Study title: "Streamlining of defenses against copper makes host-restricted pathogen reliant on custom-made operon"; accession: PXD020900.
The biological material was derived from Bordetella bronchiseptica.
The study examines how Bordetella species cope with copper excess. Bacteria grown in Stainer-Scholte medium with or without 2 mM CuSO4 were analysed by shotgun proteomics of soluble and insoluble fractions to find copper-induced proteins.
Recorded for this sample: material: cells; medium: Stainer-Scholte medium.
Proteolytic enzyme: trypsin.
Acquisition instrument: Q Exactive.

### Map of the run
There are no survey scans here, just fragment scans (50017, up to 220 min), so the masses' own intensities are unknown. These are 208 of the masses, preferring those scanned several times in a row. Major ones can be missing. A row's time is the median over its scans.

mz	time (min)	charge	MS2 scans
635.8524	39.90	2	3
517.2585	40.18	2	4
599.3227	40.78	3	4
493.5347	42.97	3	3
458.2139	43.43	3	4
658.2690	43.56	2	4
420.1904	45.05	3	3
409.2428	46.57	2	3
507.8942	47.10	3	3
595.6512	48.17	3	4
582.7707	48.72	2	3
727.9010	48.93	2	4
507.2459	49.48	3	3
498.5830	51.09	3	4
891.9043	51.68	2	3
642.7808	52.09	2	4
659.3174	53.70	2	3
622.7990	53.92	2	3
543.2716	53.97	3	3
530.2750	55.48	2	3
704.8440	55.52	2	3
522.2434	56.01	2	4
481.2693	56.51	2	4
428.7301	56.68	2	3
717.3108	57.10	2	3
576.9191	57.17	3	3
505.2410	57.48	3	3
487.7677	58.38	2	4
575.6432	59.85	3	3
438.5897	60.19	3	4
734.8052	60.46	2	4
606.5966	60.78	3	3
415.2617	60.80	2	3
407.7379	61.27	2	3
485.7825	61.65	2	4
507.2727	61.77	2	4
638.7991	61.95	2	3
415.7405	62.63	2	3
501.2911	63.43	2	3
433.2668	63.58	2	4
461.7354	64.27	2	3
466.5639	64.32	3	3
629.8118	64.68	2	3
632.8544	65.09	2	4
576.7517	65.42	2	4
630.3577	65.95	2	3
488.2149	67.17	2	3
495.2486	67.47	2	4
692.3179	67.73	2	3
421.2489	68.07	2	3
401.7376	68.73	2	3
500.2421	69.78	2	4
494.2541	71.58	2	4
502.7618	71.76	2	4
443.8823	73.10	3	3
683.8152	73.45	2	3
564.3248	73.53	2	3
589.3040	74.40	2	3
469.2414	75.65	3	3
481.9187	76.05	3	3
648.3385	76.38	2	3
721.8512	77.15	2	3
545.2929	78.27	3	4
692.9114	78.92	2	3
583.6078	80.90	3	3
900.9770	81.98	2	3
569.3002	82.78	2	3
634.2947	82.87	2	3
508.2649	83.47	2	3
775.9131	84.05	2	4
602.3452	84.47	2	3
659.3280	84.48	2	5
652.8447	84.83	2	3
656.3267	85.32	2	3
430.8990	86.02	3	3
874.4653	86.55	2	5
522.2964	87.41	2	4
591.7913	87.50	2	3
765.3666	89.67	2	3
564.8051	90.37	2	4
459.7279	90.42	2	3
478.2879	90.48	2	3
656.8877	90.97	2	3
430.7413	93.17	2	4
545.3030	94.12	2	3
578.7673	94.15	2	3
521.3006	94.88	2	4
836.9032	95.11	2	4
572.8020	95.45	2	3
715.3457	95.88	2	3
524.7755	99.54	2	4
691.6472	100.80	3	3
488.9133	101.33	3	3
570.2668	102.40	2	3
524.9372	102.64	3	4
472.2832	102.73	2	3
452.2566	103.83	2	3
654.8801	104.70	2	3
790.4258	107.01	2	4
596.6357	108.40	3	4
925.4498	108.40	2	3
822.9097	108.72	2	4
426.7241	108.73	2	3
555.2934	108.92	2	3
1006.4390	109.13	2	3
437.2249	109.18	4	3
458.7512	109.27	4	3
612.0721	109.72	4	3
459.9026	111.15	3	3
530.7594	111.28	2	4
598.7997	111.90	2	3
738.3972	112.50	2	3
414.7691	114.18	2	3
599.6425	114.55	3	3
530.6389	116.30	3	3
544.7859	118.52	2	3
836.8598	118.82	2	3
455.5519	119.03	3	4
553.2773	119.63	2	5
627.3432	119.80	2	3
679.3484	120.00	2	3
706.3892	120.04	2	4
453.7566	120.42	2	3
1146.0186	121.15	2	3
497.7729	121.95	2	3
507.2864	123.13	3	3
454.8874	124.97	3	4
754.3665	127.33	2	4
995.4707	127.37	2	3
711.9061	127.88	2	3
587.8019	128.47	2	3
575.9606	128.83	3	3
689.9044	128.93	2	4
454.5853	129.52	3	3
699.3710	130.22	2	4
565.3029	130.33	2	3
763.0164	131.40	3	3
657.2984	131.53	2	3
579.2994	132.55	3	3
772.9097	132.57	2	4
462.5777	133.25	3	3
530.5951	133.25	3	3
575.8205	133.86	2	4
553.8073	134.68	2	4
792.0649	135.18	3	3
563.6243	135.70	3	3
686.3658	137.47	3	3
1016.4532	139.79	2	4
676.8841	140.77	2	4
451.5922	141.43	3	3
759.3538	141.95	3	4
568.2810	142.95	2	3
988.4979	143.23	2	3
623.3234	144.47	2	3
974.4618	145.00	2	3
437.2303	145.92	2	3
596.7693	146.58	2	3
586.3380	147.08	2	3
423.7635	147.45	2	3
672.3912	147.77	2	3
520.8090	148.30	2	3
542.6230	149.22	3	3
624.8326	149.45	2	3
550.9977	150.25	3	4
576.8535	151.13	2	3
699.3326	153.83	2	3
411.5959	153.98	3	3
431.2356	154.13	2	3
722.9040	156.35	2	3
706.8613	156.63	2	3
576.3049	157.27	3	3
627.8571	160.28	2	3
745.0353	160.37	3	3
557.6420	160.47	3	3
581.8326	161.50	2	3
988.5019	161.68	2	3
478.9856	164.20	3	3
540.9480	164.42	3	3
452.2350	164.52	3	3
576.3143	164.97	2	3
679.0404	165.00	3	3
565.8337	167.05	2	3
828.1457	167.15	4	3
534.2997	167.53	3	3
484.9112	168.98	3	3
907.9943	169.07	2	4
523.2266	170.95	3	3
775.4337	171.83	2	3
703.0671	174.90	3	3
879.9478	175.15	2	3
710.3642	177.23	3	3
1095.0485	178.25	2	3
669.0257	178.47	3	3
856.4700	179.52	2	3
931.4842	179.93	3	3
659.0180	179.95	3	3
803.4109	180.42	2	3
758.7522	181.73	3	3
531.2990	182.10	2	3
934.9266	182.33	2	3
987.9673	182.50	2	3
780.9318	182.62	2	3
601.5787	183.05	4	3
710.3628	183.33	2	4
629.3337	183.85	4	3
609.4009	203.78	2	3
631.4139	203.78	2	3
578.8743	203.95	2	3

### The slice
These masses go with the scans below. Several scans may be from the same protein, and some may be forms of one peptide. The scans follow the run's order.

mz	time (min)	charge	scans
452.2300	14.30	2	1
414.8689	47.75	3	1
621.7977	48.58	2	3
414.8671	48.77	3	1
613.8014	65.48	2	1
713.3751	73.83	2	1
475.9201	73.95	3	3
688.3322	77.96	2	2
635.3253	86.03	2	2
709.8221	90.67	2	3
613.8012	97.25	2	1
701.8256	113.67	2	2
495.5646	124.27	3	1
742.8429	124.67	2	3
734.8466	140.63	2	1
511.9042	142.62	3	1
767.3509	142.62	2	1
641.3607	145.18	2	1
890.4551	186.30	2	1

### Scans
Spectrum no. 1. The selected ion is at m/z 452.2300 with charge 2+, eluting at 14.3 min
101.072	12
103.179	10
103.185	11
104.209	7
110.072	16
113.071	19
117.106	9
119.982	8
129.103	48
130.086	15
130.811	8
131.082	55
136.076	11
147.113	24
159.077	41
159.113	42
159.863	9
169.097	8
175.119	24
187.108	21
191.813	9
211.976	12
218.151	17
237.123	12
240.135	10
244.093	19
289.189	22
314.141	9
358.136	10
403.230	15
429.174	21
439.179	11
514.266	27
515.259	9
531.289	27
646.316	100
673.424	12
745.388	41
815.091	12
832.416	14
Annotated peaks: 147.11 [y(1)], 218.15 [y(2)], 289.19 [y(3)], 403.23 [y(4)], 531.29 [y(5)], 646.32 [y(6)], 745.39 [y(7)], 832.42 [y(8)], 159.08 [b(2)], 129.10 [y(1)-H2O], 130.09 [y(1)-NH3], 514.27 [y(5)-NH3], 240.14 [b(3)-H2O], 131.08 [a(2)], 159.11 [internal-SV-CO], 169.10 [internal-SV-H2O], 187.11 [internal-SV], 244.09 [internal-DQ], 358.14 [internal-DQN], 429.17 [internal-DQNA], 101.07 [imm Q]
Call: ASVDQNAAK
ID confidence: 99%
Alternatives: none in contention

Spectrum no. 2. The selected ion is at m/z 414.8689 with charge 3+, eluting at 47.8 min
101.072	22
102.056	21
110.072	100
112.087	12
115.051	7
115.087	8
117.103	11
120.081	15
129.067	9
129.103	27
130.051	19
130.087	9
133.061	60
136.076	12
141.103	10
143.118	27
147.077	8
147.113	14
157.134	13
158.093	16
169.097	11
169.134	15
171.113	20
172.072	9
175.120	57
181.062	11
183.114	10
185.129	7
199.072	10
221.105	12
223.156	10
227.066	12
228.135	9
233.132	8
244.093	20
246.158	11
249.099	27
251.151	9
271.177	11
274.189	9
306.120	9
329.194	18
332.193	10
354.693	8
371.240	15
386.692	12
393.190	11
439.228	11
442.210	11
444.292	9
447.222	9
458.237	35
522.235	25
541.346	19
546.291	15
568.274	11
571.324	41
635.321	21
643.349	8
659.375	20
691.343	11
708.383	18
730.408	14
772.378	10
Annotated peaks: 175.12 [y(1)], 246.16 [y(2)], 393.19 [y(3)], 522.24 [y(4)], 635.32 [y(5)], 772.38 [y(6)], 386.69 [y(6)++], 244.09 [b(2)], 158.09 [y(1)-NH3], 329.19 [y(3)-CH4SO], 458.24 [y(4)-CH4SO], 571.32 [y(5)-CH4SO], 708.38 [y(6)-CH4SO], 354.69 [y(6)-CH4SO++], 442.21 [y(7)-NH3++], 227.07 [b(2)-NH3], 101.07 [imm Q], 102.06 [imm E], 110.07 [imm H], 112.09 [imm R-NH3]
Call: DQVQHLEM[Oxidation]AR
ID confidence: 99%
Alternatives: none in contention

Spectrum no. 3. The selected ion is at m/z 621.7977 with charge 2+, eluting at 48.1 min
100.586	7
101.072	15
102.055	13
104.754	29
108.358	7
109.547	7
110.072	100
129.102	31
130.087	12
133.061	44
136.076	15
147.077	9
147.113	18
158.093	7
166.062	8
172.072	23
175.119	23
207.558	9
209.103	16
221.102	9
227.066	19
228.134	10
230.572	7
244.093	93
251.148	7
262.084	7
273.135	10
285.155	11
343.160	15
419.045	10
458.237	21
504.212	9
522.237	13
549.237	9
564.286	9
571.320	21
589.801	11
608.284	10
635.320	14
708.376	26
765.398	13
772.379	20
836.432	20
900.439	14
The same neutral mass as scan 2, at another charge and at about the same time. Recurring here: scan 2's b(2), y(1), y(4), y(5) and y(6).
Annotated peaks: 175.12 [y(1)], 522.24 [y(4)], 635.32 [y(5)], 772.38 [y(6)], 900.44 [y(7)], 564.29 [y(9)++], 244.09 [b(2)], 343.16 [b(3)], 608.28 [b(5)], 158.09 [y(1)-NH3], 458.24 [y(4)-CH4SO], 571.32 [y(5)-CH4SO], 708.38 [y(6)-CH4SO], 227.07 [b(2)-NH3], 589.80 [p-CH4SO++], 228.13 [internal-QV], 101.07 [imm Q], 102.06 [imm E], 110.07 [imm H]
Call: DQVQHLEM[Oxidation]AR
ID confidence: 99%
Alternatives: none in contention

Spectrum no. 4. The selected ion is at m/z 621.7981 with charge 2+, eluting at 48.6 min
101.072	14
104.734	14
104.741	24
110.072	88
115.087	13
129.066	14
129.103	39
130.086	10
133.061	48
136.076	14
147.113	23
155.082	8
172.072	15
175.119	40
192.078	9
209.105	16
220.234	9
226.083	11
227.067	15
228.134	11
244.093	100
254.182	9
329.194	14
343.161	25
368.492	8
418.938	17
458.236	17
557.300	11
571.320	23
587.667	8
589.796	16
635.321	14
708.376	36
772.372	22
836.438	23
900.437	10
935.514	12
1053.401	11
Same precursor as scan 3. Recurring here: scan 3's b(2), b(3), y(1), y(5), y(6) and y(7).
Annotated peaks: 175.12 [y(1)], 635.32 [y(5)], 772.37 [y(6)], 900.44 [y(7)], 244.09 [b(2)], 343.16 [b(3)], 329.19 [y(3)-CH4SO], 458.24 [y(4)-CH4SO], 571.32 [y(5)-CH4SO], 708.38 [y(6)-CH4SO], 836.44 [y(7)-CH4SO], 226.08 [b(2)-H2O], 227.07 [b(2)-NH3], 589.80 [p-CH4SO++], 101.07 [imm Q], 110.07 [imm H]
Call: DQVQHLEM[Oxidation]AR
ID confidence: 99%
Alternatives: none in contention

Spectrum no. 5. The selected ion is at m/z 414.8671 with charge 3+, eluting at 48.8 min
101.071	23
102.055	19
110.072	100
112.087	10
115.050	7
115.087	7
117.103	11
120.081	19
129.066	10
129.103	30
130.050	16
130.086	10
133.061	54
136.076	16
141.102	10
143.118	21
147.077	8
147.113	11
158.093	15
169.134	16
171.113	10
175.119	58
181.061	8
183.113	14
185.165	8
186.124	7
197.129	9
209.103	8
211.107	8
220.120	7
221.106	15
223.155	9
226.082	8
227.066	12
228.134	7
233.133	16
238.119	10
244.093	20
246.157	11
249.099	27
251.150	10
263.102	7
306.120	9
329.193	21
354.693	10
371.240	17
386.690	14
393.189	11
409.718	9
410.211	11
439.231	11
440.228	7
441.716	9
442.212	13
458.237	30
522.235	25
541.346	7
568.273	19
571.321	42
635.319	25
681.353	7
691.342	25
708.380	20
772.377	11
The same neutral mass as scan 3, in a different charge state. Shared peaks include scan 3's b(2), y(1), y(4), y(5) and y(6).
Annotated peaks: 175.12 [y(1)], 246.16 [y(2)], 393.19 [y(3)], 522.24 [y(4)], 635.32 [y(5)], 772.38 [y(6)], 386.69 [y(6)++], 244.09 [b(2)], 158.09 [y(1)-NH3], 329.19 [y(3)-CH4SO], 458.24 [y(4)-CH4SO], 571.32 [y(5)-CH4SO], 708.38 [y(6)-CH4SO], 354.69 [y(6)-CH4SO++], 441.72 [y(7)-H2O++], 442.21 [y(7)-NH3++], 226.08 [b(2)-H2O], 227.07 [b(2)-NH3], 101.07 [imm Q], 102.06 [imm E], 110.07 [imm H], 112.09 [imm R-NH3]
Call: DQVQHLEM[Oxidation]AR
ID confidence: 99%
Alternatives: none in contention

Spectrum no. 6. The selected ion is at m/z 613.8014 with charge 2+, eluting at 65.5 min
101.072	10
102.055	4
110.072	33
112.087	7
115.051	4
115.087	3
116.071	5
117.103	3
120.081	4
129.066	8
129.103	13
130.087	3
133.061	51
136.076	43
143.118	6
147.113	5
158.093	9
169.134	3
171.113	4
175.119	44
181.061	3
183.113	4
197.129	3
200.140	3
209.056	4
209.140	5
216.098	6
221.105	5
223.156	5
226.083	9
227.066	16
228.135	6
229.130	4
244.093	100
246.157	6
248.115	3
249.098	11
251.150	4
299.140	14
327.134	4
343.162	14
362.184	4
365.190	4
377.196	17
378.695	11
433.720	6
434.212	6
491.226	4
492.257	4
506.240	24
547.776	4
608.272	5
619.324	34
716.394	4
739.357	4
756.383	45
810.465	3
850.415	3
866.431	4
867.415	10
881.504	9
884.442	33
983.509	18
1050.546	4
Compared with scan 5, this peptide measures about 15.99 Da lighter. The peaks in common include scan 5's b(2), y(1) and y(2). Moved by the same mass, divided by the ion's charge: that scan's y(3) to 377.20, y(4) to 506.24, y(5) to 619.32, y(6) to 756.38, y(6)++ to 378.70.
Annotated peaks: 175.12 [y(1)], 246.16 [y(2)], 377.20 [y(3)], 506.24 [y(4)], 619.32 [y(5)], 756.38 [y(6)], 378.70 [y(6)++], 884.44 [y(7)], 983.51 [y(8)], 492.26 [y(8)++], 244.09 [b(2)], 343.16 [b(3)], 491.23 [b(8)++], 158.09 [y(1)-NH3], 229.13 [y(2)-NH3], 739.36 [y(6)-NH3], 866.43 [y(7)-H2O], 867.42 [y(7)-NH3], 433.72 [y(7)-H2O++], 434.21 [y(7)-NH3++], 547.78 [y(9)-NH3++], 226.08 [b(2)-H2O], 227.07 [b(2)-NH3], 216.10 [a(2)], 200.14 [internal-QV-CO], 223.16 [internal-HL-CO], 228.14 [internal-QV], 251.15 [internal-HL], 101.07 [imm Q], 102.06 [imm E], 110.07 [imm H], 112.09 [imm R-NH3]
Call: DQVQHLEMAR
ID confidence: 99%
Alternatives: none in contention

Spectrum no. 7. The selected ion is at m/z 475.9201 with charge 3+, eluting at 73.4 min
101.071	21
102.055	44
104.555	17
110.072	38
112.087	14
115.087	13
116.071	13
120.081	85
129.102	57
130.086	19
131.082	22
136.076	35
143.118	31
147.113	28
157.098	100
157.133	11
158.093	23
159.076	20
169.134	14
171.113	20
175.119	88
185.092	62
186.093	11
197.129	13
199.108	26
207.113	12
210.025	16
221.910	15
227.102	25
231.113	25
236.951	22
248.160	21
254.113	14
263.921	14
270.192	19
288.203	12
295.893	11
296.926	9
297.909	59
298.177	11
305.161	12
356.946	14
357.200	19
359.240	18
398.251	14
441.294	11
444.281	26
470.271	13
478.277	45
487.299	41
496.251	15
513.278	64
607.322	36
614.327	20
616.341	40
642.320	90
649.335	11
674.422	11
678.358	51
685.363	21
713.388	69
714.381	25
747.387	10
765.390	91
Annotated peaks: 175.12 [y(1)], 288.20 [y(2)], 359.24 [y(3)], 487.30 [y(4)], 616.34 [y(5)], 713.39 [y(6)], 357.20 [y(6)++], 270.19 [b(2)], 398.25 [b(3)], 513.28 [b(4)], 642.32 [b(5)], 158.09 [y(1)-NH3], 470.27 [y(4)-NH3], 496.25 [b(4)-NH3], 614.33 [a(5)], 101.07 [imm Q], 102.06 [imm E], 112.09 [imm R-NH3]
Call: RLQDEAPEQALR
ID confidence: 99%
Alternatives: none in contention

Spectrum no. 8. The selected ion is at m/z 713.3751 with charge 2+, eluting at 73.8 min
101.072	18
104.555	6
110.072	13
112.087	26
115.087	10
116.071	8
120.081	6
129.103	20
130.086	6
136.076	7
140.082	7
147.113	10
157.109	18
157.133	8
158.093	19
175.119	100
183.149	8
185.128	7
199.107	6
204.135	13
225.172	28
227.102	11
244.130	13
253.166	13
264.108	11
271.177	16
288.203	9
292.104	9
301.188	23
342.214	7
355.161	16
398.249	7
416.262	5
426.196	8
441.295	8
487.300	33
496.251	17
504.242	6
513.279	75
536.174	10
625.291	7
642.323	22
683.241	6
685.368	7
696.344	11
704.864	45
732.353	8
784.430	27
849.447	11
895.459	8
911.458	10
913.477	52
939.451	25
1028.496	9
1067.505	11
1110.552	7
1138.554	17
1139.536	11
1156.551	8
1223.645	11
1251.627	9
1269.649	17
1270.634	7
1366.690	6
Same neutral mass as scan 7, in a different charge state and at about the same time. Shared peaks include that scan's b(3), b(4), b(5), y(1), y(2) and y(4).
Annotated peaks: 175.12 [y(1)], 288.20 [y(2)], 487.30 [y(4)], 784.43 [y(7)], 913.48 [y(8)], 1028.50 [y(9)], 1156.55 [y(10)], 1269.65 [y(11)], 398.25 [b(3)], 513.28 [b(4)], 642.32 [b(5)], 939.45 [b(8)], 1067.51 [b(9)], 1138.55 [b(10)], 1251.63 [b(11)], 157.11 [y(1)-H2O], 158.09 [y(1)-NH3], 271.18 [y(2)-NH3], 342.21 [y(3)-NH3], 895.46 [y(8)-H2O], 1139.54 [y(10)-NH3], 253.17 [b(2)-NH3], 496.25 [b(4)-NH3], 625.29 [b(5)-NH3], 696.34 [b(6)-NH3], 911.46 [a(8)], 1110.55 [a(10)], 1223.65 [a(11)], 704.86 [p-NH3++], 157.13 [internal-AL-CO], 185.13 [internal-AL], 199.11 [internal-PE-CO], 227.10 [internal-PE], 355.16 [internal-PEQ], 426.20 [internal-APEQ], 101.07 [imm Q], 112.09 [imm R-NH3]
Call: RLQDEAPEQALR
ID confidence: 99%
Alternatives: none in contention

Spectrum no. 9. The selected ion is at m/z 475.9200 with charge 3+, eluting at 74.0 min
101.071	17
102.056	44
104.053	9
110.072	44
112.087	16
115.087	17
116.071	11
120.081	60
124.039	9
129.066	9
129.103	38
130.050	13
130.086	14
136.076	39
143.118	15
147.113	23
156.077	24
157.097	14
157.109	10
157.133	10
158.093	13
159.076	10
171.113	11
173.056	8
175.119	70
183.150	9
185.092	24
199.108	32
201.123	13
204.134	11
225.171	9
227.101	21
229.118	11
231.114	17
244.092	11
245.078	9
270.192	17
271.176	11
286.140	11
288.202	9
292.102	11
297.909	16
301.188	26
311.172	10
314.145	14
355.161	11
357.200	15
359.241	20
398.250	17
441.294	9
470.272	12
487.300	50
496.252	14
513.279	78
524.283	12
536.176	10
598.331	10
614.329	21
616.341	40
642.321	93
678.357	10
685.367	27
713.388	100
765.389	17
Same precursor as scan 7. The peaks in common include scan 7's b(5), y(1), y(2), y(3), y(4), y(5), y(6) and y(6)++.
Annotated peaks: 175.12 [y(1)], 288.20 [y(2)], 359.24 [y(3)], 487.30 [y(4)], 616.34 [y(5)], 713.39 [y(6)], 357.20 [y(6)++], 270.19 [b(2)], 398.25 [b(3)], 513.28 [b(4)], 642.32 [b(5)], 157.11 [y(1)-H2O], 158.09 [y(1)-NH3], 271.18 [y(2)-NH3], 470.27 [y(4)-NH3], 598.33 [y(5)-H2O], 496.25 [b(4)-NH3], 614.33 [a(5)], 199.11 [internal-PE-CO], 227.10 [internal-PE], 244.09 [internal-QD], 245.08 [internal-DE], 355.16 [internal-PEQ], 101.07 [imm Q], 102.06 [imm E], 112.09 [imm R-NH3]
Call: RLQDEAPEQALR
ID confidence: 99%
Alternatives: none in contention

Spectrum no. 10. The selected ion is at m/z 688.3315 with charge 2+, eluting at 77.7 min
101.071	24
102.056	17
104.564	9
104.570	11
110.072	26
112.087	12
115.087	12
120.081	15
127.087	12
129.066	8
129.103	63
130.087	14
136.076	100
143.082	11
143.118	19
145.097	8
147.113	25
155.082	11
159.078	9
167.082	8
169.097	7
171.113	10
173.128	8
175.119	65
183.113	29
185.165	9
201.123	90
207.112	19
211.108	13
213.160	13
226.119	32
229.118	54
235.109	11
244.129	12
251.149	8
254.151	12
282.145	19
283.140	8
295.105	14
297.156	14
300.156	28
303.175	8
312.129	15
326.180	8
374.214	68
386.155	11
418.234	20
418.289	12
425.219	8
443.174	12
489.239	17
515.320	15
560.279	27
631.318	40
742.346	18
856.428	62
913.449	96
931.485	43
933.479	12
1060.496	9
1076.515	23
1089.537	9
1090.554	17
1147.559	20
Annotated peaks: 175.12 [y(1)], 303.18 [y(3)], 374.21 [y(4)], 489.24 [y(5)], 560.28 [y(6)], 631.32 [y(7)], 856.43 [y(9)], 913.45 [y(10)], 1076.52 [y(11)], 1147.56 [y(12)], 229.12 [b(2)], 300.16 [b(3)], 742.35 [y(8)-NH3], 211.11 [b(2)-H2O], 282.15 [b(3)-H2O], 102.06 [a(1)], 201.12 [a(2)], 115.09 [internal-AA-CO], 127.09 [internal-GP-CO], 129.07 [internal-AG], 143.08 [internal-AA], 143.12 [internal-VA-CO], 155.08 [internal-GP], 171.11 [internal-VA], 207.11 [internal-AY-CO], 226.12 [internal-PQ], 235.11 [internal-AY], 283.14 [internal-GPQ], 297.16 [internal-PQA], 101.07 [imm Q], 112.09 [imm R-NH3], 136.08 [imm Y]
Call: EVAYGPQAADAGAR
ID confidence: 99%
Alternatives: none in contention

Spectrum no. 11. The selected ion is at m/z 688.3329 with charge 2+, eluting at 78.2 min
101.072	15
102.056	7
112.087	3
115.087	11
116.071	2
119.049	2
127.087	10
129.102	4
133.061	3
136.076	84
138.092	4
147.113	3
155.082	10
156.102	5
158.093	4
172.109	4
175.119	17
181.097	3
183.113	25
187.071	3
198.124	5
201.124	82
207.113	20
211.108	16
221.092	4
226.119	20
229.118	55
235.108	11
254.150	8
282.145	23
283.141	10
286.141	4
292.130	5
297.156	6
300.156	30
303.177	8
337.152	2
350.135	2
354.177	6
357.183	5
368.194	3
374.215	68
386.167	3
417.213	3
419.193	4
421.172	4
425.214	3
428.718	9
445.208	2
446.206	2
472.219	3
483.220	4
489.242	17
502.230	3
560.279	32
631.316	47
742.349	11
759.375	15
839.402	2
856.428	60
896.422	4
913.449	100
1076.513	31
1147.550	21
The same precursor as scan 10. Shared peaks include that scan's y(4), y(5), y(6), y(7), y(9), y(10), y(11) and y(12).
Annotated peaks: 175.12 [y(1)], 303.18 [y(3)], 374.22 [y(4)], 489.24 [y(5)], 560.28 [y(6)], 631.32 [y(7)], 759.38 [y(8)], 856.43 [y(9)], 428.72 [y(9)++], 913.45 [y(10)], 1076.51 [y(11)], 1147.55 [y(12)], 229.12 [b(2)], 300.16 [b(3)], 158.09 [y(1)-NH3], 472.22 [y(5)-NH3], 742.35 [y(8)-NH3], 839.40 [y(9)-NH3], 896.42 [y(10)-NH3], 211.11 [b(2)-H2O], 282.15 [b(3)-H2O], 445.21 [b(4)-H2O], 502.23 [b(5)-H2O], 102.06 [a(1)], 201.12 [a(2)], 127.09 [internal-GP-CO], 155.08 [internal-GP], 187.07 [internal-AD], 198.12 [internal-PQ-CO], 207.11 [internal-AY-CO], 221.09 [internal-YG], 226.12 [internal-PQ], 235.11 [internal-AY], 283.14 [internal-GPQ], 292.13 [internal-AYG], 297.16 [internal-PQA], 354.18 [internal-GPQA], 368.19 [internal-PQAA], 386.17 [internal-QAAD], 446.21 [internal-YGPQ], 483.22 [internal-PQAAD], 101.07 [imm Q], 112.09 [imm R-NH3], 136.08 [imm Y]
Call: EVAYGPQAADAGAR
ID confidence: 99%
Alternatives: none in contention

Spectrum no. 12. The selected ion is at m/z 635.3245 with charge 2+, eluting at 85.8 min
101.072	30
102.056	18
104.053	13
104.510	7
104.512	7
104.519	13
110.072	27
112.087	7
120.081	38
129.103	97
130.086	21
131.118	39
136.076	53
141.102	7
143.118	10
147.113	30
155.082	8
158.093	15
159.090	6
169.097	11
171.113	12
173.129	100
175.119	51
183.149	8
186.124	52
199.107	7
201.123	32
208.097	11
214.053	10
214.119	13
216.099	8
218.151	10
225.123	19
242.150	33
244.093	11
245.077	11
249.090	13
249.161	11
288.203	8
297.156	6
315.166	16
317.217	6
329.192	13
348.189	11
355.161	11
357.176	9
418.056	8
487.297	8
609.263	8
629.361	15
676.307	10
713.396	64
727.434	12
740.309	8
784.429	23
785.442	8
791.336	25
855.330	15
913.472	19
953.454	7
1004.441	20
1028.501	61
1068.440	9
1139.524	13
Relative to scan 8, the neutral mass is about 156.10 Da lighter. Recurring here: scan 8's y(1), y(2), y(4), y(7), y(8) and y(9). Shifted by that mass: scan 8's b(3) to 242.15 (b(2) here), b(4) to 357.18 (b(3) here).
Annotated peaks: 175.12 [y(1)], 288.20 [y(2)], 487.30 [y(4)], 713.40 [y(6)], 784.43 [y(7)], 913.47 [y(8)], 1028.50 [y(9)], 242.15 [b(2)], 357.18 [b(3)], 158.09 [y(1)-NH3], 1139.52 [y(10)-NH3], 225.12 [b(2)-NH3], 355.16 [internal-PEQ], 101.07 [imm Q], 102.06 [imm E], 112.09 [imm R-NH3]
Call: LQDEAPEQALR
ID confidence: 99%
Alternatives: none in contention
Probable co-eluting peptide: TVNVDM[Oxidation]TDAMR, 2+, precursor 634.78. Ions: 201.12 [b(2)], 315.17 [b(3)], 740.31 [y(6)], 855.33 [y(7)], 1068.44 [y(9)]

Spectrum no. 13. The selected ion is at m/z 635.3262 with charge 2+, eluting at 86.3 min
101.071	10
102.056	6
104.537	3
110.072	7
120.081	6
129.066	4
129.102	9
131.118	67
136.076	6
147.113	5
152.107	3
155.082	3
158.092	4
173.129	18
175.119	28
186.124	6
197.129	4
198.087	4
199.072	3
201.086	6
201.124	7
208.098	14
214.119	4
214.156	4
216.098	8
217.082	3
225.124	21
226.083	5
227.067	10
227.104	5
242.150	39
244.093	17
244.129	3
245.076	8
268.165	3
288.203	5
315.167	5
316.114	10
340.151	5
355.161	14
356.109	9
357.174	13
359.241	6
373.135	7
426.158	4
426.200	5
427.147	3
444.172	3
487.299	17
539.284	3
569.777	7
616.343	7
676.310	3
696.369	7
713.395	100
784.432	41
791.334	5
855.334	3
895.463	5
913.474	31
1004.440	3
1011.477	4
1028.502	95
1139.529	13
Same precursor as scan 12. Recurring here: that scan's b(3), y(1), y(2), y(4), y(6), y(7), y(8) and y(9).
Annotated peaks: 175.12 [y(1)], 288.20 [y(2)], 359.24 [y(3)], 487.30 [y(4)], 616.34 [y(5)], 713.40 [y(6)], 784.43 [y(7)], 913.47 [y(8)], 1028.50 [y(9)], 242.15 [b(2)], 357.17 [b(3)], 158.09 [y(1)-NH3], 696.37 [y(6)-NH3], 895.46 [y(8)-H2O], 1011.48 [y(9)-NH3], 1139.53 [y(10)-NH3], 569.78 [y(10)-H2O++], 225.12 [b(2)-NH3], 340.15 [b(3)-NH3], 214.16 [a(2)], 201.09 [internal-EA], 216.10 [internal-QD-CO], 217.08 [internal-DE-CO], 227.07 [internal-DE-H2O], 227.10 [internal-PE], 244.09 [internal-QD], 245.08 [internal-DE], 316.11 [internal-DEA], 355.16 [internal-PEQ], 373.14 [internal-QDE], 426.20 [internal-APEQ], 444.17 [internal-QDEA], 539.28 [internal-PEQAL], 101.07 [imm Q], 102.06 [imm E]
Call: LQDEAPEQALR
ID confidence: 99%
Alternatives: none in contention

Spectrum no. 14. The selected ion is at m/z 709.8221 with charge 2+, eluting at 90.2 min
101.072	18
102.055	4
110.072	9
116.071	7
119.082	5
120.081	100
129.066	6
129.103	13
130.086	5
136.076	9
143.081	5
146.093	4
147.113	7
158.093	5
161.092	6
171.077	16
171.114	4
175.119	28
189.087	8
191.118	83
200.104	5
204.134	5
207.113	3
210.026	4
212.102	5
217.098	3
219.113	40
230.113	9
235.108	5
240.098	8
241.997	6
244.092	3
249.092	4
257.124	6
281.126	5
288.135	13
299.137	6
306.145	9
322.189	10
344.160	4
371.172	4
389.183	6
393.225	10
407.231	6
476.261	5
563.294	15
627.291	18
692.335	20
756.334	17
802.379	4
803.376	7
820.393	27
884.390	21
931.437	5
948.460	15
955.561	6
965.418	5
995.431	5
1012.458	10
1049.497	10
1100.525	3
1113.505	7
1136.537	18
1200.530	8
Annotated peaks: 175.12 [y(1)], 322.19 [y(2)], 393.23 [y(3)], 627.29 [y(5)], 756.33 [y(6)], 884.39 [y(7)], 1012.46 [y(8)], 1113.51 [y(9)], 1200.53 [y(10)], 219.11 [b(2)], 306.15 [b(3)], 158.09 [y(1)-NH3], 476.26 [y(4)-CH4SO], 563.29 [y(5)-CH4SO], 692.34 [y(6)-CH4SO], 820.39 [y(7)-CH4SO], 948.46 [y(8)-CH4SO], 995.43 [y(8)-NH3], 1049.50 [y(9)-CH4SO], 1136.54 [y(10)-CH4SO], 288.14 [b(3)-H2O], 389.18 [b(4)-H2O], 191.12 [a(2)], 161.09 [internal-ST-CO], 171.08 [internal-ST-H2O], 189.09 [internal-ST], 207.11 [internal-FS-CO], 212.10 [internal-TQ-H2O], 217.10 [internal-FS-H2O], 230.11 [internal-TQ], 235.11 [internal-FS], 257.12 [internal-QQ], 101.07 [imm Q], 102.06 [imm E], 120.08 [imm F]
Call: AFSTQQESM[Oxidation]AFR
ID confidence: 99%
Alternatives: none in contention

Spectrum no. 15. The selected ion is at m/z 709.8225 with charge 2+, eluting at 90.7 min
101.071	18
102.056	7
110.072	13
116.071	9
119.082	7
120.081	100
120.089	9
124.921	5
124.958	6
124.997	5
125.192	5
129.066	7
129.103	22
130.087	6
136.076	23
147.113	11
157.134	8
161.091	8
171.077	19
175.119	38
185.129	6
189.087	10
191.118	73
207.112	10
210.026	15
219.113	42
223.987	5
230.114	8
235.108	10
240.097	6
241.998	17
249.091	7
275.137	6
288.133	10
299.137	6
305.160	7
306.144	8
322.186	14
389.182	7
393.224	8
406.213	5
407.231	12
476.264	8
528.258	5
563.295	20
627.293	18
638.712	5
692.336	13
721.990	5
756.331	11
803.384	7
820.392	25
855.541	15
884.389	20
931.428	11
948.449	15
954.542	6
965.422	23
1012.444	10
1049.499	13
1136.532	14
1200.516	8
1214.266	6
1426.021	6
Same precursor as scan 14. Shared peaks include scan 14's y(1), y(2), y(3), y(5), y(6), y(7), y(8) and y(10).
Annotated peaks: 175.12 [y(1)], 322.19 [y(2)], 393.22 [y(3)], 627.29 [y(5)], 756.33 [y(6)], 884.39 [y(7)], 1012.44 [y(8)], 1200.52 [y(10)], 219.11 [b(2)], 306.14 [b(3)], 305.16 [y(2)-NH3], 476.26 [y(4)-CH4SO], 563.30 [y(5)-CH4SO], 692.34 [y(6)-CH4SO], 820.39 [y(7)-CH4SO], 948.45 [y(8)-CH4SO], 1049.50 [y(9)-CH4SO], 1136.53 [y(10)-CH4SO], 288.13 [b(3)-H2O], 389.18 [b(4)-H2O], 191.12 [a(2)], 161.09 [internal-ST-CO], 171.08 [internal-ST-H2O], 189.09 [internal-ST], 207.11 [internal-FS-CO], 230.11 [internal-TQ], 235.11 [internal-FS], 101.07 [imm Q], 102.06 [imm E], 120.08 [imm F]
Call: AFSTQQESM[Oxidation]AFR
ID confidence: 99%
Alternatives: none in contention

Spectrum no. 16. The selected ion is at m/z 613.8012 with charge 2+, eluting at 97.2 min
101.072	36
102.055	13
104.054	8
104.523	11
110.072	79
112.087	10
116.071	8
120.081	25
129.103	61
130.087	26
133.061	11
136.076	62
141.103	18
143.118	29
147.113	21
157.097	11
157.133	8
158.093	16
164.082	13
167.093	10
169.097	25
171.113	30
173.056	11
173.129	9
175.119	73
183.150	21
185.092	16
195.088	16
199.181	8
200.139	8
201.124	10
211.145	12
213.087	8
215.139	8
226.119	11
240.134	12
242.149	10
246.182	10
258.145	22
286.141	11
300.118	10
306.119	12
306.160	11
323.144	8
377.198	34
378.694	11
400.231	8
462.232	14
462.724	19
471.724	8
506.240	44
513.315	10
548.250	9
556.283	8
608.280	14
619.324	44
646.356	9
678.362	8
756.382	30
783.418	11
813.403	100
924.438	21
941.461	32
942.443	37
Same precursor as scan 6, but 32 min later. Recurring here: scan 6's y(1), y(3), y(4), y(5), y(6) and y(6)++.
Annotated peaks: 175.12 [y(1)], 377.20 [y(3)], 506.24 [y(4)], 619.32 [y(5)], 756.38 [y(6)], 378.69 [y(6)++], 556.28 [y(9)++], 608.28 [b(5)], 158.09 [y(1)-NH3], 101.07 [imm Q], 102.06 [imm E], 104.05 [imm M], 110.07 [imm H], 112.09 [imm R-NH3]
Call: DQVQHLEMAR
ID confidence: 98%
Alternatives: none in contention

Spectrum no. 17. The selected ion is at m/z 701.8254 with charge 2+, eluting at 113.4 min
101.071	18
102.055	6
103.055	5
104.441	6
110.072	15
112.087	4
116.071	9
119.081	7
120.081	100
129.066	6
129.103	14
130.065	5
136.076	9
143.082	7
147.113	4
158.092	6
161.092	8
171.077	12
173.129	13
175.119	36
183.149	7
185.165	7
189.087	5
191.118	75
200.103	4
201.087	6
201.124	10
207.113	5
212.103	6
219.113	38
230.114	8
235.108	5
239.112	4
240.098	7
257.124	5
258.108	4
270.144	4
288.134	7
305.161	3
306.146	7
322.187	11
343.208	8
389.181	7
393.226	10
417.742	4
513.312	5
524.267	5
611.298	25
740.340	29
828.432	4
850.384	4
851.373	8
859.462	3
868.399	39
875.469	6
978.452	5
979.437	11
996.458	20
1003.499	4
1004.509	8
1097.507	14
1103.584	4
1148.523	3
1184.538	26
Relative to scan 14, this peptide measures about 15.99 Da lighter. The peaks in common include scan 14's b(2), b(3), y(1), y(2) and y(3). Shifted by that mass: that scan's y(5) to 611.30, y(6) to 740.34, y(7) to 868.40, y(8) to 996.46, y(9) to 1097.51.
Annotated peaks: 175.12 [y(1)], 322.19 [y(2)], 393.23 [y(3)], 524.27 [y(4)], 611.30 [y(5)], 740.34 [y(6)], 868.40 [y(7)], 996.46 [y(8)], 1097.51 [y(9)], 1184.54 [y(10)], 219.11 [b(2)], 306.15 [b(3)], 158.09 [y(1)-NH3], 305.16 [y(2)-NH3], 850.38 [y(7)-H2O], 851.37 [y(7)-NH3], 978.45 [y(8)-H2O], 979.44 [y(8)-NH3], 288.13 [b(3)-H2O], 389.18 [b(4)-H2O], 191.12 [a(2)], 161.09 [internal-ST-CO], 171.08 [internal-ST-H2O], 189.09 [internal-ST], 207.11 [internal-FS-CO], 212.10 [internal-TQ-H2O], 230.11 [internal-TQ], 235.11 [internal-FS], 240.10 [internal-QE-H2O], 257.12 [internal-QQ], 258.11 [internal-QE], 101.07 [imm Q], 102.06 [imm E], 112.09 [imm R-NH3], 120.08 [imm F]
Call: AFSTQQESMAFR
ID confidence: 99%
Alternatives: none in contention

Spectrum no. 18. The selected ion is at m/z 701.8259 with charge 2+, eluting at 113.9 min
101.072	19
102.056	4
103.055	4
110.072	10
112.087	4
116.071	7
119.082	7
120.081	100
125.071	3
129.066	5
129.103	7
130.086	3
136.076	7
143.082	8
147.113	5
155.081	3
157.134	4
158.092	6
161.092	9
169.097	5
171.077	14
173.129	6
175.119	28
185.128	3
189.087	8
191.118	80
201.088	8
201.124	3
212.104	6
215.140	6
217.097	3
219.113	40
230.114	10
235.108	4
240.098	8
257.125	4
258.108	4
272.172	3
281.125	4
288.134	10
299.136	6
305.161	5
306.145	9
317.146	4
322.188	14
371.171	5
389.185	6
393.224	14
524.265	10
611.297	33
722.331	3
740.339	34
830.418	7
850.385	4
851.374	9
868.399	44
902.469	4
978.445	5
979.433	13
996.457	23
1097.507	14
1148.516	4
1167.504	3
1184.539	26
Same precursor as scan 17. Shared peaks include scan 17's y(3), y(4), y(5), y(6), y(7), y(8), y(9) and y(10).
Annotated peaks: 175.12 [y(1)], 322.19 [y(2)], 393.22 [y(3)], 524.27 [y(4)], 611.30 [y(5)], 740.34 [y(6)], 868.40 [y(7)], 996.46 [y(8)], 1097.51 [y(9)], 1184.54 [y(10)], 219.11 [b(2)], 306.15 [b(3)], 158.09 [y(1)-NH3], 305.16 [y(2)-NH3], 722.33 [y(6)-H2O], 850.39 [y(7)-H2O], 851.37 [y(7)-NH3], 978.45 [y(8)-H2O], 979.43 [y(8)-NH3], 1167.50 [y(10)-NH3], 288.13 [b(3)-H2O], 389.19 [b(4)-H2O], 191.12 [a(2)], 161.09 [internal-ST-CO], 171.08 [internal-ST-H2O], 189.09 [internal-ST], 212.10 [internal-TQ-H2O], 217.10 [internal-FS-H2O], 230.11 [internal-TQ], 235.11 [internal-FS], 240.10 [internal-QE-H2O], 257.13 [internal-QQ], 258.11 [internal-QE], 299.14 [internal-STQ-H2O], 317.15 [internal-STQ], 101.07 [imm Q], 102.06 [imm E], 112.09 [imm R-NH3], 120.08 [imm F]
Call: AFSTQQESMAFR
ID confidence: 99%
Alternatives: none in contention

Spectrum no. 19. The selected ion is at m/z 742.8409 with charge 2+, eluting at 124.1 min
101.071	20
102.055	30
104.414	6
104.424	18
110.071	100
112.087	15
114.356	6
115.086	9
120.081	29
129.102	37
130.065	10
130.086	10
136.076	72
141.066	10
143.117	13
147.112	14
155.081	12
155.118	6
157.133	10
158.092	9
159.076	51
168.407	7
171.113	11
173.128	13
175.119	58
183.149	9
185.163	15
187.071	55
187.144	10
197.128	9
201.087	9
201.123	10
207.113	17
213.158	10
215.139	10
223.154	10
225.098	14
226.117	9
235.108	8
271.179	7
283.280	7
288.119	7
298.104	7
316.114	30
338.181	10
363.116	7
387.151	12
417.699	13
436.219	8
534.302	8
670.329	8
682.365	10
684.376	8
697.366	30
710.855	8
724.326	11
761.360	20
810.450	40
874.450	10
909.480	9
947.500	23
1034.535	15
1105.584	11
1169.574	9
Annotated peaks: 175.12 [y(1)], 338.18 [y(2)], 761.36 [y(5)], 874.45 [y(6)], 1169.57 [y(9)], 187.07 [b(2)], 316.11 [b(3)], 387.15 [b(4)], 724.33 [b(7)], 158.09 [y(1)-NH3], 534.30 [y(4)-CH4SO], 697.37 [y(5)-CH4SO], 810.45 [y(6)-CH4SO], 1034.54 [y(8)-CH4SO], 1105.58 [y(9)-CH4SO], 298.10 [b(3)-H2O], 159.08 [a(2)], 288.12 [a(3)], 201.09 [internal-AE], 225.10 [internal-SH], 102.06 [imm E], 110.07 [imm H], 112.09 [imm R-NH3], 136.08 [imm Y]
Call: DAEASHLYM[Oxidation]LYR
ID confidence: 90%
Alternatives: none in contention

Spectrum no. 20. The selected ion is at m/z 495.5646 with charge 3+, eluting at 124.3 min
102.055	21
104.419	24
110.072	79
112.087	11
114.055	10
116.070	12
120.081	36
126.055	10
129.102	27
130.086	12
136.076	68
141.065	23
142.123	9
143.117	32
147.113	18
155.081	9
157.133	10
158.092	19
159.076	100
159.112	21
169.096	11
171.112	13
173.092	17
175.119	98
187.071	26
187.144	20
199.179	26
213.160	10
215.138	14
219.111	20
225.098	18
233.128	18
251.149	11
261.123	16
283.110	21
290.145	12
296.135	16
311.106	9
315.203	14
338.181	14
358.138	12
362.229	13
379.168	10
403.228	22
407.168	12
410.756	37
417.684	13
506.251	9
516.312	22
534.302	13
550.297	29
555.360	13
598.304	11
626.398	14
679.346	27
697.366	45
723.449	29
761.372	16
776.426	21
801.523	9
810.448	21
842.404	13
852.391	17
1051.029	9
Same neutral mass as scan 19, in a different charge state and at about the same time. Recurring here: that scan's b(2), y(1), y(2) and y(5).
Annotated peaks: 175.12 [y(1)], 338.18 [y(2)], 598.30 [y(4)], 761.37 [y(5)], 506.25 [y(7)++], 187.07 [b(2)], 158.09 [y(1)-NH3], 534.30 [y(4)-CH4SO], 697.37 [y(5)-CH4SO], 810.45 [y(6)-CH4SO], 159.08 [a(2)], 296.14 [internal-ASH], 102.06 [imm E], 110.07 [imm H], 112.09 [imm R-NH3], 136.08 [imm Y]
Call: DAEASHLYM[Oxidation]LYR
ID confidence: 98%
Alternatives: none in contention

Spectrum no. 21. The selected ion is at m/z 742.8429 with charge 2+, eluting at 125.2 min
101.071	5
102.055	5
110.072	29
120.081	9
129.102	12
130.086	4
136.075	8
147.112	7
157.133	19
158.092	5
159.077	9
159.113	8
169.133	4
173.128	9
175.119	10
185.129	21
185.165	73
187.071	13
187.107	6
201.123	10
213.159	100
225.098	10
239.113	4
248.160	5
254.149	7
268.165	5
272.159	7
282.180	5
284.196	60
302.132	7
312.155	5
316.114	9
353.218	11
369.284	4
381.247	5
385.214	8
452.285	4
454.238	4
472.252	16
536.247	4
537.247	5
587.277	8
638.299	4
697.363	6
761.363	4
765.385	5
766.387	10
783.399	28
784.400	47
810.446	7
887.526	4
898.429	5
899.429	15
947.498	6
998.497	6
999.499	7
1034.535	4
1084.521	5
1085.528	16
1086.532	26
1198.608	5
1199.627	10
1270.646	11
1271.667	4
The same neutral mass as scan 20, at another charge. Recurring here: scan 20's b(2), y(1) and y(5).
Annotated peaks: 175.12 [y(1)], 761.36 [y(5)], 187.07 [b(2)], 316.11 [b(3)], 158.09 [y(1)-NH3], 697.36 [y(5)-CH4SO], 810.45 [y(6)-CH4SO], 1034.54 [y(8)-CH4SO], 159.08 [a(2)], 102.06 [imm E], 110.07 [imm H], 136.08 [imm Y]
Call: DAEASHLYM[Oxidation]LYR
ID confidence: 90%
Alternatives: none in contention

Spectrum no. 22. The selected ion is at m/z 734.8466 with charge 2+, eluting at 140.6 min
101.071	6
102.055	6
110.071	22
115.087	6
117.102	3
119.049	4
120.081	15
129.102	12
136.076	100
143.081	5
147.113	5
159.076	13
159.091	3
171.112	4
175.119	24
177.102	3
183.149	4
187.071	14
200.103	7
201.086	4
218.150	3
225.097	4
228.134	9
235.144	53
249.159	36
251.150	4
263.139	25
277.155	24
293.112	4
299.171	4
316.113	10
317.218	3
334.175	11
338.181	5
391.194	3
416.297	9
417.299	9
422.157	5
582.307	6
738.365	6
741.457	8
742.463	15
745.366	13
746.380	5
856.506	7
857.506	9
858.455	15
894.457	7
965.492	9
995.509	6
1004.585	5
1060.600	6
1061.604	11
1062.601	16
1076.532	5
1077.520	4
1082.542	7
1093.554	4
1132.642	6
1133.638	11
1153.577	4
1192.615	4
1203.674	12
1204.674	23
Compared with scan 19, the neutral mass is about 15.99 Da lighter. Shared peaks include that scan's b(2), b(3), y(1) and y(2). Moved by the same mass: scan 19's y(5) to 745.37, y(6) to 858.46, y(9) to 1153.58.
Annotated peaks: 175.12 [y(1)], 338.18 [y(2)], 582.31 [y(4)], 745.37 [y(5)], 858.46 [y(6)], 995.51 [y(7)], 1082.54 [y(8)], 1153.58 [y(9)], 187.07 [b(2)], 316.11 [b(3)], 159.08 [a(2)], 102.06 [imm E], 110.07 [imm H], 136.08 [imm Y]
Call: DAEASHLYMLYR
ID confidence: 99%
Alternatives: none in contention
Probable co-eluting peptide: IYVQAGVYEEVAK, 2+, precursor 734.89. Ions: 147.11 [y(1)], 218.15 [y(2)], 277.16 [b(2)], 317.22 [y(3)], 738.37 [y(6)], 894.46 [y(8)], 965.49 [y(9)], 1093.55 [y(10)], 1192.62 [y(11)]

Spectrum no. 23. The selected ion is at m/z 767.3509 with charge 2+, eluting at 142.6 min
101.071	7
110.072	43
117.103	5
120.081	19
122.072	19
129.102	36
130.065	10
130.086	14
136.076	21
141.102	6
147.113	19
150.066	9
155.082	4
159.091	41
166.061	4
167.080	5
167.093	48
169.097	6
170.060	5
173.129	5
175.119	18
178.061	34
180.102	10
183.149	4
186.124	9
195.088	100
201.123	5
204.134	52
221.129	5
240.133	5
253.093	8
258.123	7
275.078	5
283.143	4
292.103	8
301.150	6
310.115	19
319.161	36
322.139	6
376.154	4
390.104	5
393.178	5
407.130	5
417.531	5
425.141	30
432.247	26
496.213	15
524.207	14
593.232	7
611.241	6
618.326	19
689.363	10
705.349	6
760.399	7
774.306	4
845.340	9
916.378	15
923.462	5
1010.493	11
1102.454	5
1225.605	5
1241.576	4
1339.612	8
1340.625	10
Annotated peaks: 147.11 [y(1)], 204.13 [y(2)], 319.16 [y(3)], 432.25 [y(4)], 618.33 [y(5)], 689.36 [y(6)], 760.40 [y(7)], 923.46 [y(8)], 1010.49 [y(9)], 1339.61 [y(12)], 195.09 [b(2)], 310.12 [b(3)], 425.14 [b(4)], 524.21 [b(5)], 611.24 [b(6)], 774.31 [b(7)], 845.34 [b(8)], 916.38 [b(9)], 1102.45 [b(10)], 129.10 [y(1)-H2O], 130.09 [y(1)-NH3], 186.12 [y(2)-H2O], 301.15 [y(3)-H2O], 292.10 [b(3)-H2O], 407.13 [b(4)-H2O], 593.23 [b(6)-H2O], 167.09 [a(2)], 496.21 [a(5)], 253.09 [internal-HD], 258.12 [internal-AW], 322.14 [internal-SYA], 393.18 [internal-SYAA], 110.07 [imm H], 136.08 [imm Y], 159.09 [imm W], 1340.63 [y(12) isotope]
Call: GHDDVSYAAWLDGK
ID confidence: 99%
Alternatives: none in contention

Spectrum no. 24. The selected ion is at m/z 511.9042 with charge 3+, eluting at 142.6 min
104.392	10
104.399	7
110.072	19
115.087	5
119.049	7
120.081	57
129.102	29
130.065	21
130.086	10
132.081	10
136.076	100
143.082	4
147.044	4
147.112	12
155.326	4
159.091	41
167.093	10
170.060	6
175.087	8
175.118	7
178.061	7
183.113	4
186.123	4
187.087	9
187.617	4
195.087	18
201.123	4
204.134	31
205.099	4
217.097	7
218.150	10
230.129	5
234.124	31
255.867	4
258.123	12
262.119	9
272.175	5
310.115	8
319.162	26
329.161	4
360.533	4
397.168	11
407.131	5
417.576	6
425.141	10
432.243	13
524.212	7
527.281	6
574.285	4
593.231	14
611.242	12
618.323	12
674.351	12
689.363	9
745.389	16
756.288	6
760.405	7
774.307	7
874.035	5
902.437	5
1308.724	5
Same neutral mass as scan 23, at another charge and at about the same time. Recurring here: that scan's b(7), y(1), y(2), y(3), y(4), y(5), y(6) and y(7).
Annotated peaks: 147.11 [y(1)], 204.13 [y(2)], 319.16 [y(3)], 432.24 [y(4)], 618.32 [y(5)], 689.36 [y(6)], 760.41 [y(7)], 195.09 [b(2)], 310.12 [b(3)], 425.14 [b(4)], 524.21 [b(5)], 611.24 [b(6)], 774.31 [b(7)], 129.10 [y(1)-H2O], 130.09 [y(1)-NH3], 186.12 [y(2)-H2O], 407.13 [b(4)-H2O], 593.23 [b(6)-H2O], 756.29 [b(7)-H2O], 167.09 [a(2)], 115.09 [internal-AA-CO], 143.08 [internal-AA], 230.13 [internal-AW-CO], 258.12 [internal-AW], 329.16 [internal-AAW], 110.07 [imm H], 136.08 [imm Y], 159.09 [imm W]
Call: GHDDVSYAAWLDGK
ID confidence: 99%
Alternatives: none in contention

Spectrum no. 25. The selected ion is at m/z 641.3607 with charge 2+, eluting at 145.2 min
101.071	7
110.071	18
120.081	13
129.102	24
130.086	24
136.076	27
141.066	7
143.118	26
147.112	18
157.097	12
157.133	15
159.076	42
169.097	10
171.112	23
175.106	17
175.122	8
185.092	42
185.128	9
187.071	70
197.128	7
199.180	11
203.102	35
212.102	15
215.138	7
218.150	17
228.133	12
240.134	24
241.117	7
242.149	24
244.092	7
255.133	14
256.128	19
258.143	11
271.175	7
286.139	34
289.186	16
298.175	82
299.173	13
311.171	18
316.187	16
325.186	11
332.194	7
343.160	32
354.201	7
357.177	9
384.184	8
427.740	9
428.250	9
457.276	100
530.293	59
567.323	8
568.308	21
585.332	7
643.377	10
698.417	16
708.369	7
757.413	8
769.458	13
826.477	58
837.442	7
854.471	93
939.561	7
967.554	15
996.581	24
Annotated peaks: 147.11 [y(1)], 218.15 [y(2)], 289.19 [y(3)], 457.28 [y(5)], 585.33 [y(6)], 698.42 [y(7)], 769.46 [y(8)], 826.48 [y(9)], 939.56 [y(10)], 996.58 [y(11)], 187.07 [b(2)], 286.14 [b(3)], 343.16 [b(4)], 129.10 [y(1)-H2O], 130.09 [y(1)-NH3], 271.18 [y(3)-H2O], 568.31 [y(6)-NH3], 159.08 [a(2)], 258.14 [a(3)], 228.13 [internal-AVG], 240.13 [internal-PAA], 242.15 [internal-LGA], 299.17 [internal-GLGA], 311.17 [internal-PAAA], 101.07 [imm Q]
Call: DAVGLGALQPAAAK
ID confidence: 99%
Alternatives: none in contention
Probable co-eluting peptide: TTILPNLPTGQK, 2+, precursor 641.87. Ions: 203.10 [b(2)], 316.19 [b(3)], 332.19 [y(3)], 530.29 [y(5)], 643.38 [y(6)], 854.47 [y(8)], 967.55 [y(9)]

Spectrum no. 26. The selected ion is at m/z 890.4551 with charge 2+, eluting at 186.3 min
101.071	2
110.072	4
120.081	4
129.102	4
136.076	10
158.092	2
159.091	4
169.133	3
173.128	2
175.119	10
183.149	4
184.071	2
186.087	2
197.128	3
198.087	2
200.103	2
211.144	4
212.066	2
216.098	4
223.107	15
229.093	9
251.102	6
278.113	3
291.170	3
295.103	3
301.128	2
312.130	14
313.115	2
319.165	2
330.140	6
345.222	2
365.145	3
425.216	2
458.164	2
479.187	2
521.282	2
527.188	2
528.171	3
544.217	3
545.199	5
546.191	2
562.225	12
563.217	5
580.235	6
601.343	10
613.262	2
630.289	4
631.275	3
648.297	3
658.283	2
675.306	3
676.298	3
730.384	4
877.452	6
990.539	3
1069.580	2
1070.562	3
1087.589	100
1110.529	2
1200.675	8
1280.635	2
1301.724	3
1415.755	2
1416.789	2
Annotated peaks: 175.12 [y(1)], 345.22 [y(3)], 601.34 [y(7)], 730.38 [y(8)], 877.45 [y(9)], 990.54 [y(10)], 1087.59 [y(11)], 1200.68 [y(12)], 1301.72 [y(13)], 1415.76 [y(14)], 251.10 [b(2)], 365.15 [b(3)], 479.19 [b(4)], 580.24 [b(5)], 158.09 [y(1)-NH3], 1069.58 [y(11)-H2O], 1070.56 [y(11)-NH3], 562.23 [b(5)-H2O], 675.31 [b(6)-H2O], 676.30 [b(6)-NH3], 223.11 [a(2)], 183.15 [internal-IP-CO], 186.09 [internal-GGA], 198.09 [internal-NT-H2O], 200.10 [internal-GAA], 211.14 [internal-IP], 216.10 [internal-NT], 229.09 [internal-NN], 278.11 [internal-YN], 312.13 [internal-NNT-H2O], 330.14 [internal-NNT], 120.08 [imm F], 136.08 [imm Y]
Call: SYNNTIPLFEGGAAGLR
ID confidence: 99%
Alternatives: none in contention

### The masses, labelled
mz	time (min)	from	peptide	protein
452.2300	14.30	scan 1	ASVDQNAAK	trpS
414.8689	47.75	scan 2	DQVQHLEM[Oxidation]AR	trpS
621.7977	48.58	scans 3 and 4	DQVQHLEM[Oxidation]AR	trpS
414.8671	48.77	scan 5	DQVQHLEM[Oxidation]AR	trpS
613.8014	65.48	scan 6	DQVQHLEMAR	trpS
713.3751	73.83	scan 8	RLQDEAPEQALR	trpS
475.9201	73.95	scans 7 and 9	RLQDEAPEQALR	trpS
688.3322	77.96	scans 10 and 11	EVAYGPQAADAGAR	trpS
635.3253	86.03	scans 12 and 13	LQDEAPEQALR	trpS
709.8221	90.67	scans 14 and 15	AFSTQQESM[Oxidation]AFR	trpS
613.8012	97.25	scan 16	DQVQHLEMAR	trpS
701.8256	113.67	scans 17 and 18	AFSTQQESMAFR	trpS
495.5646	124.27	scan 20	DAEASHLYM[Oxidation]LYR	trpS
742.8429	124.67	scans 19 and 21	DAEASHLYM[Oxidation]LYR	trpS
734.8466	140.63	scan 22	DAEASHLYMLYR	trpS
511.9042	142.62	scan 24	GHDDVSYAAWLDGK	trpS
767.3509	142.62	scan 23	GHDDVSYAAWLDGK	trpS
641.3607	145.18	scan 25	DAVGLGALQPAAAK	trpS
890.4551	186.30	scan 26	SYNNTIPLFEGGAAGLR	trpS

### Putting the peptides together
- Scans 1, 2, 3, 4, 5, 6, 7, 8, 9, 10, 11, 12, 13, 14, 15, 16, 17, 18, 19, 20, 21, 22, 23, 24, 25 and 26: 10 peptides of Tryptophan--tRNA ligase (trpS, Q7WGI7). These scans cover residues 113-121, 157-166, 206-222, 240-263, 328-341 and 395-434 of its 451 residues.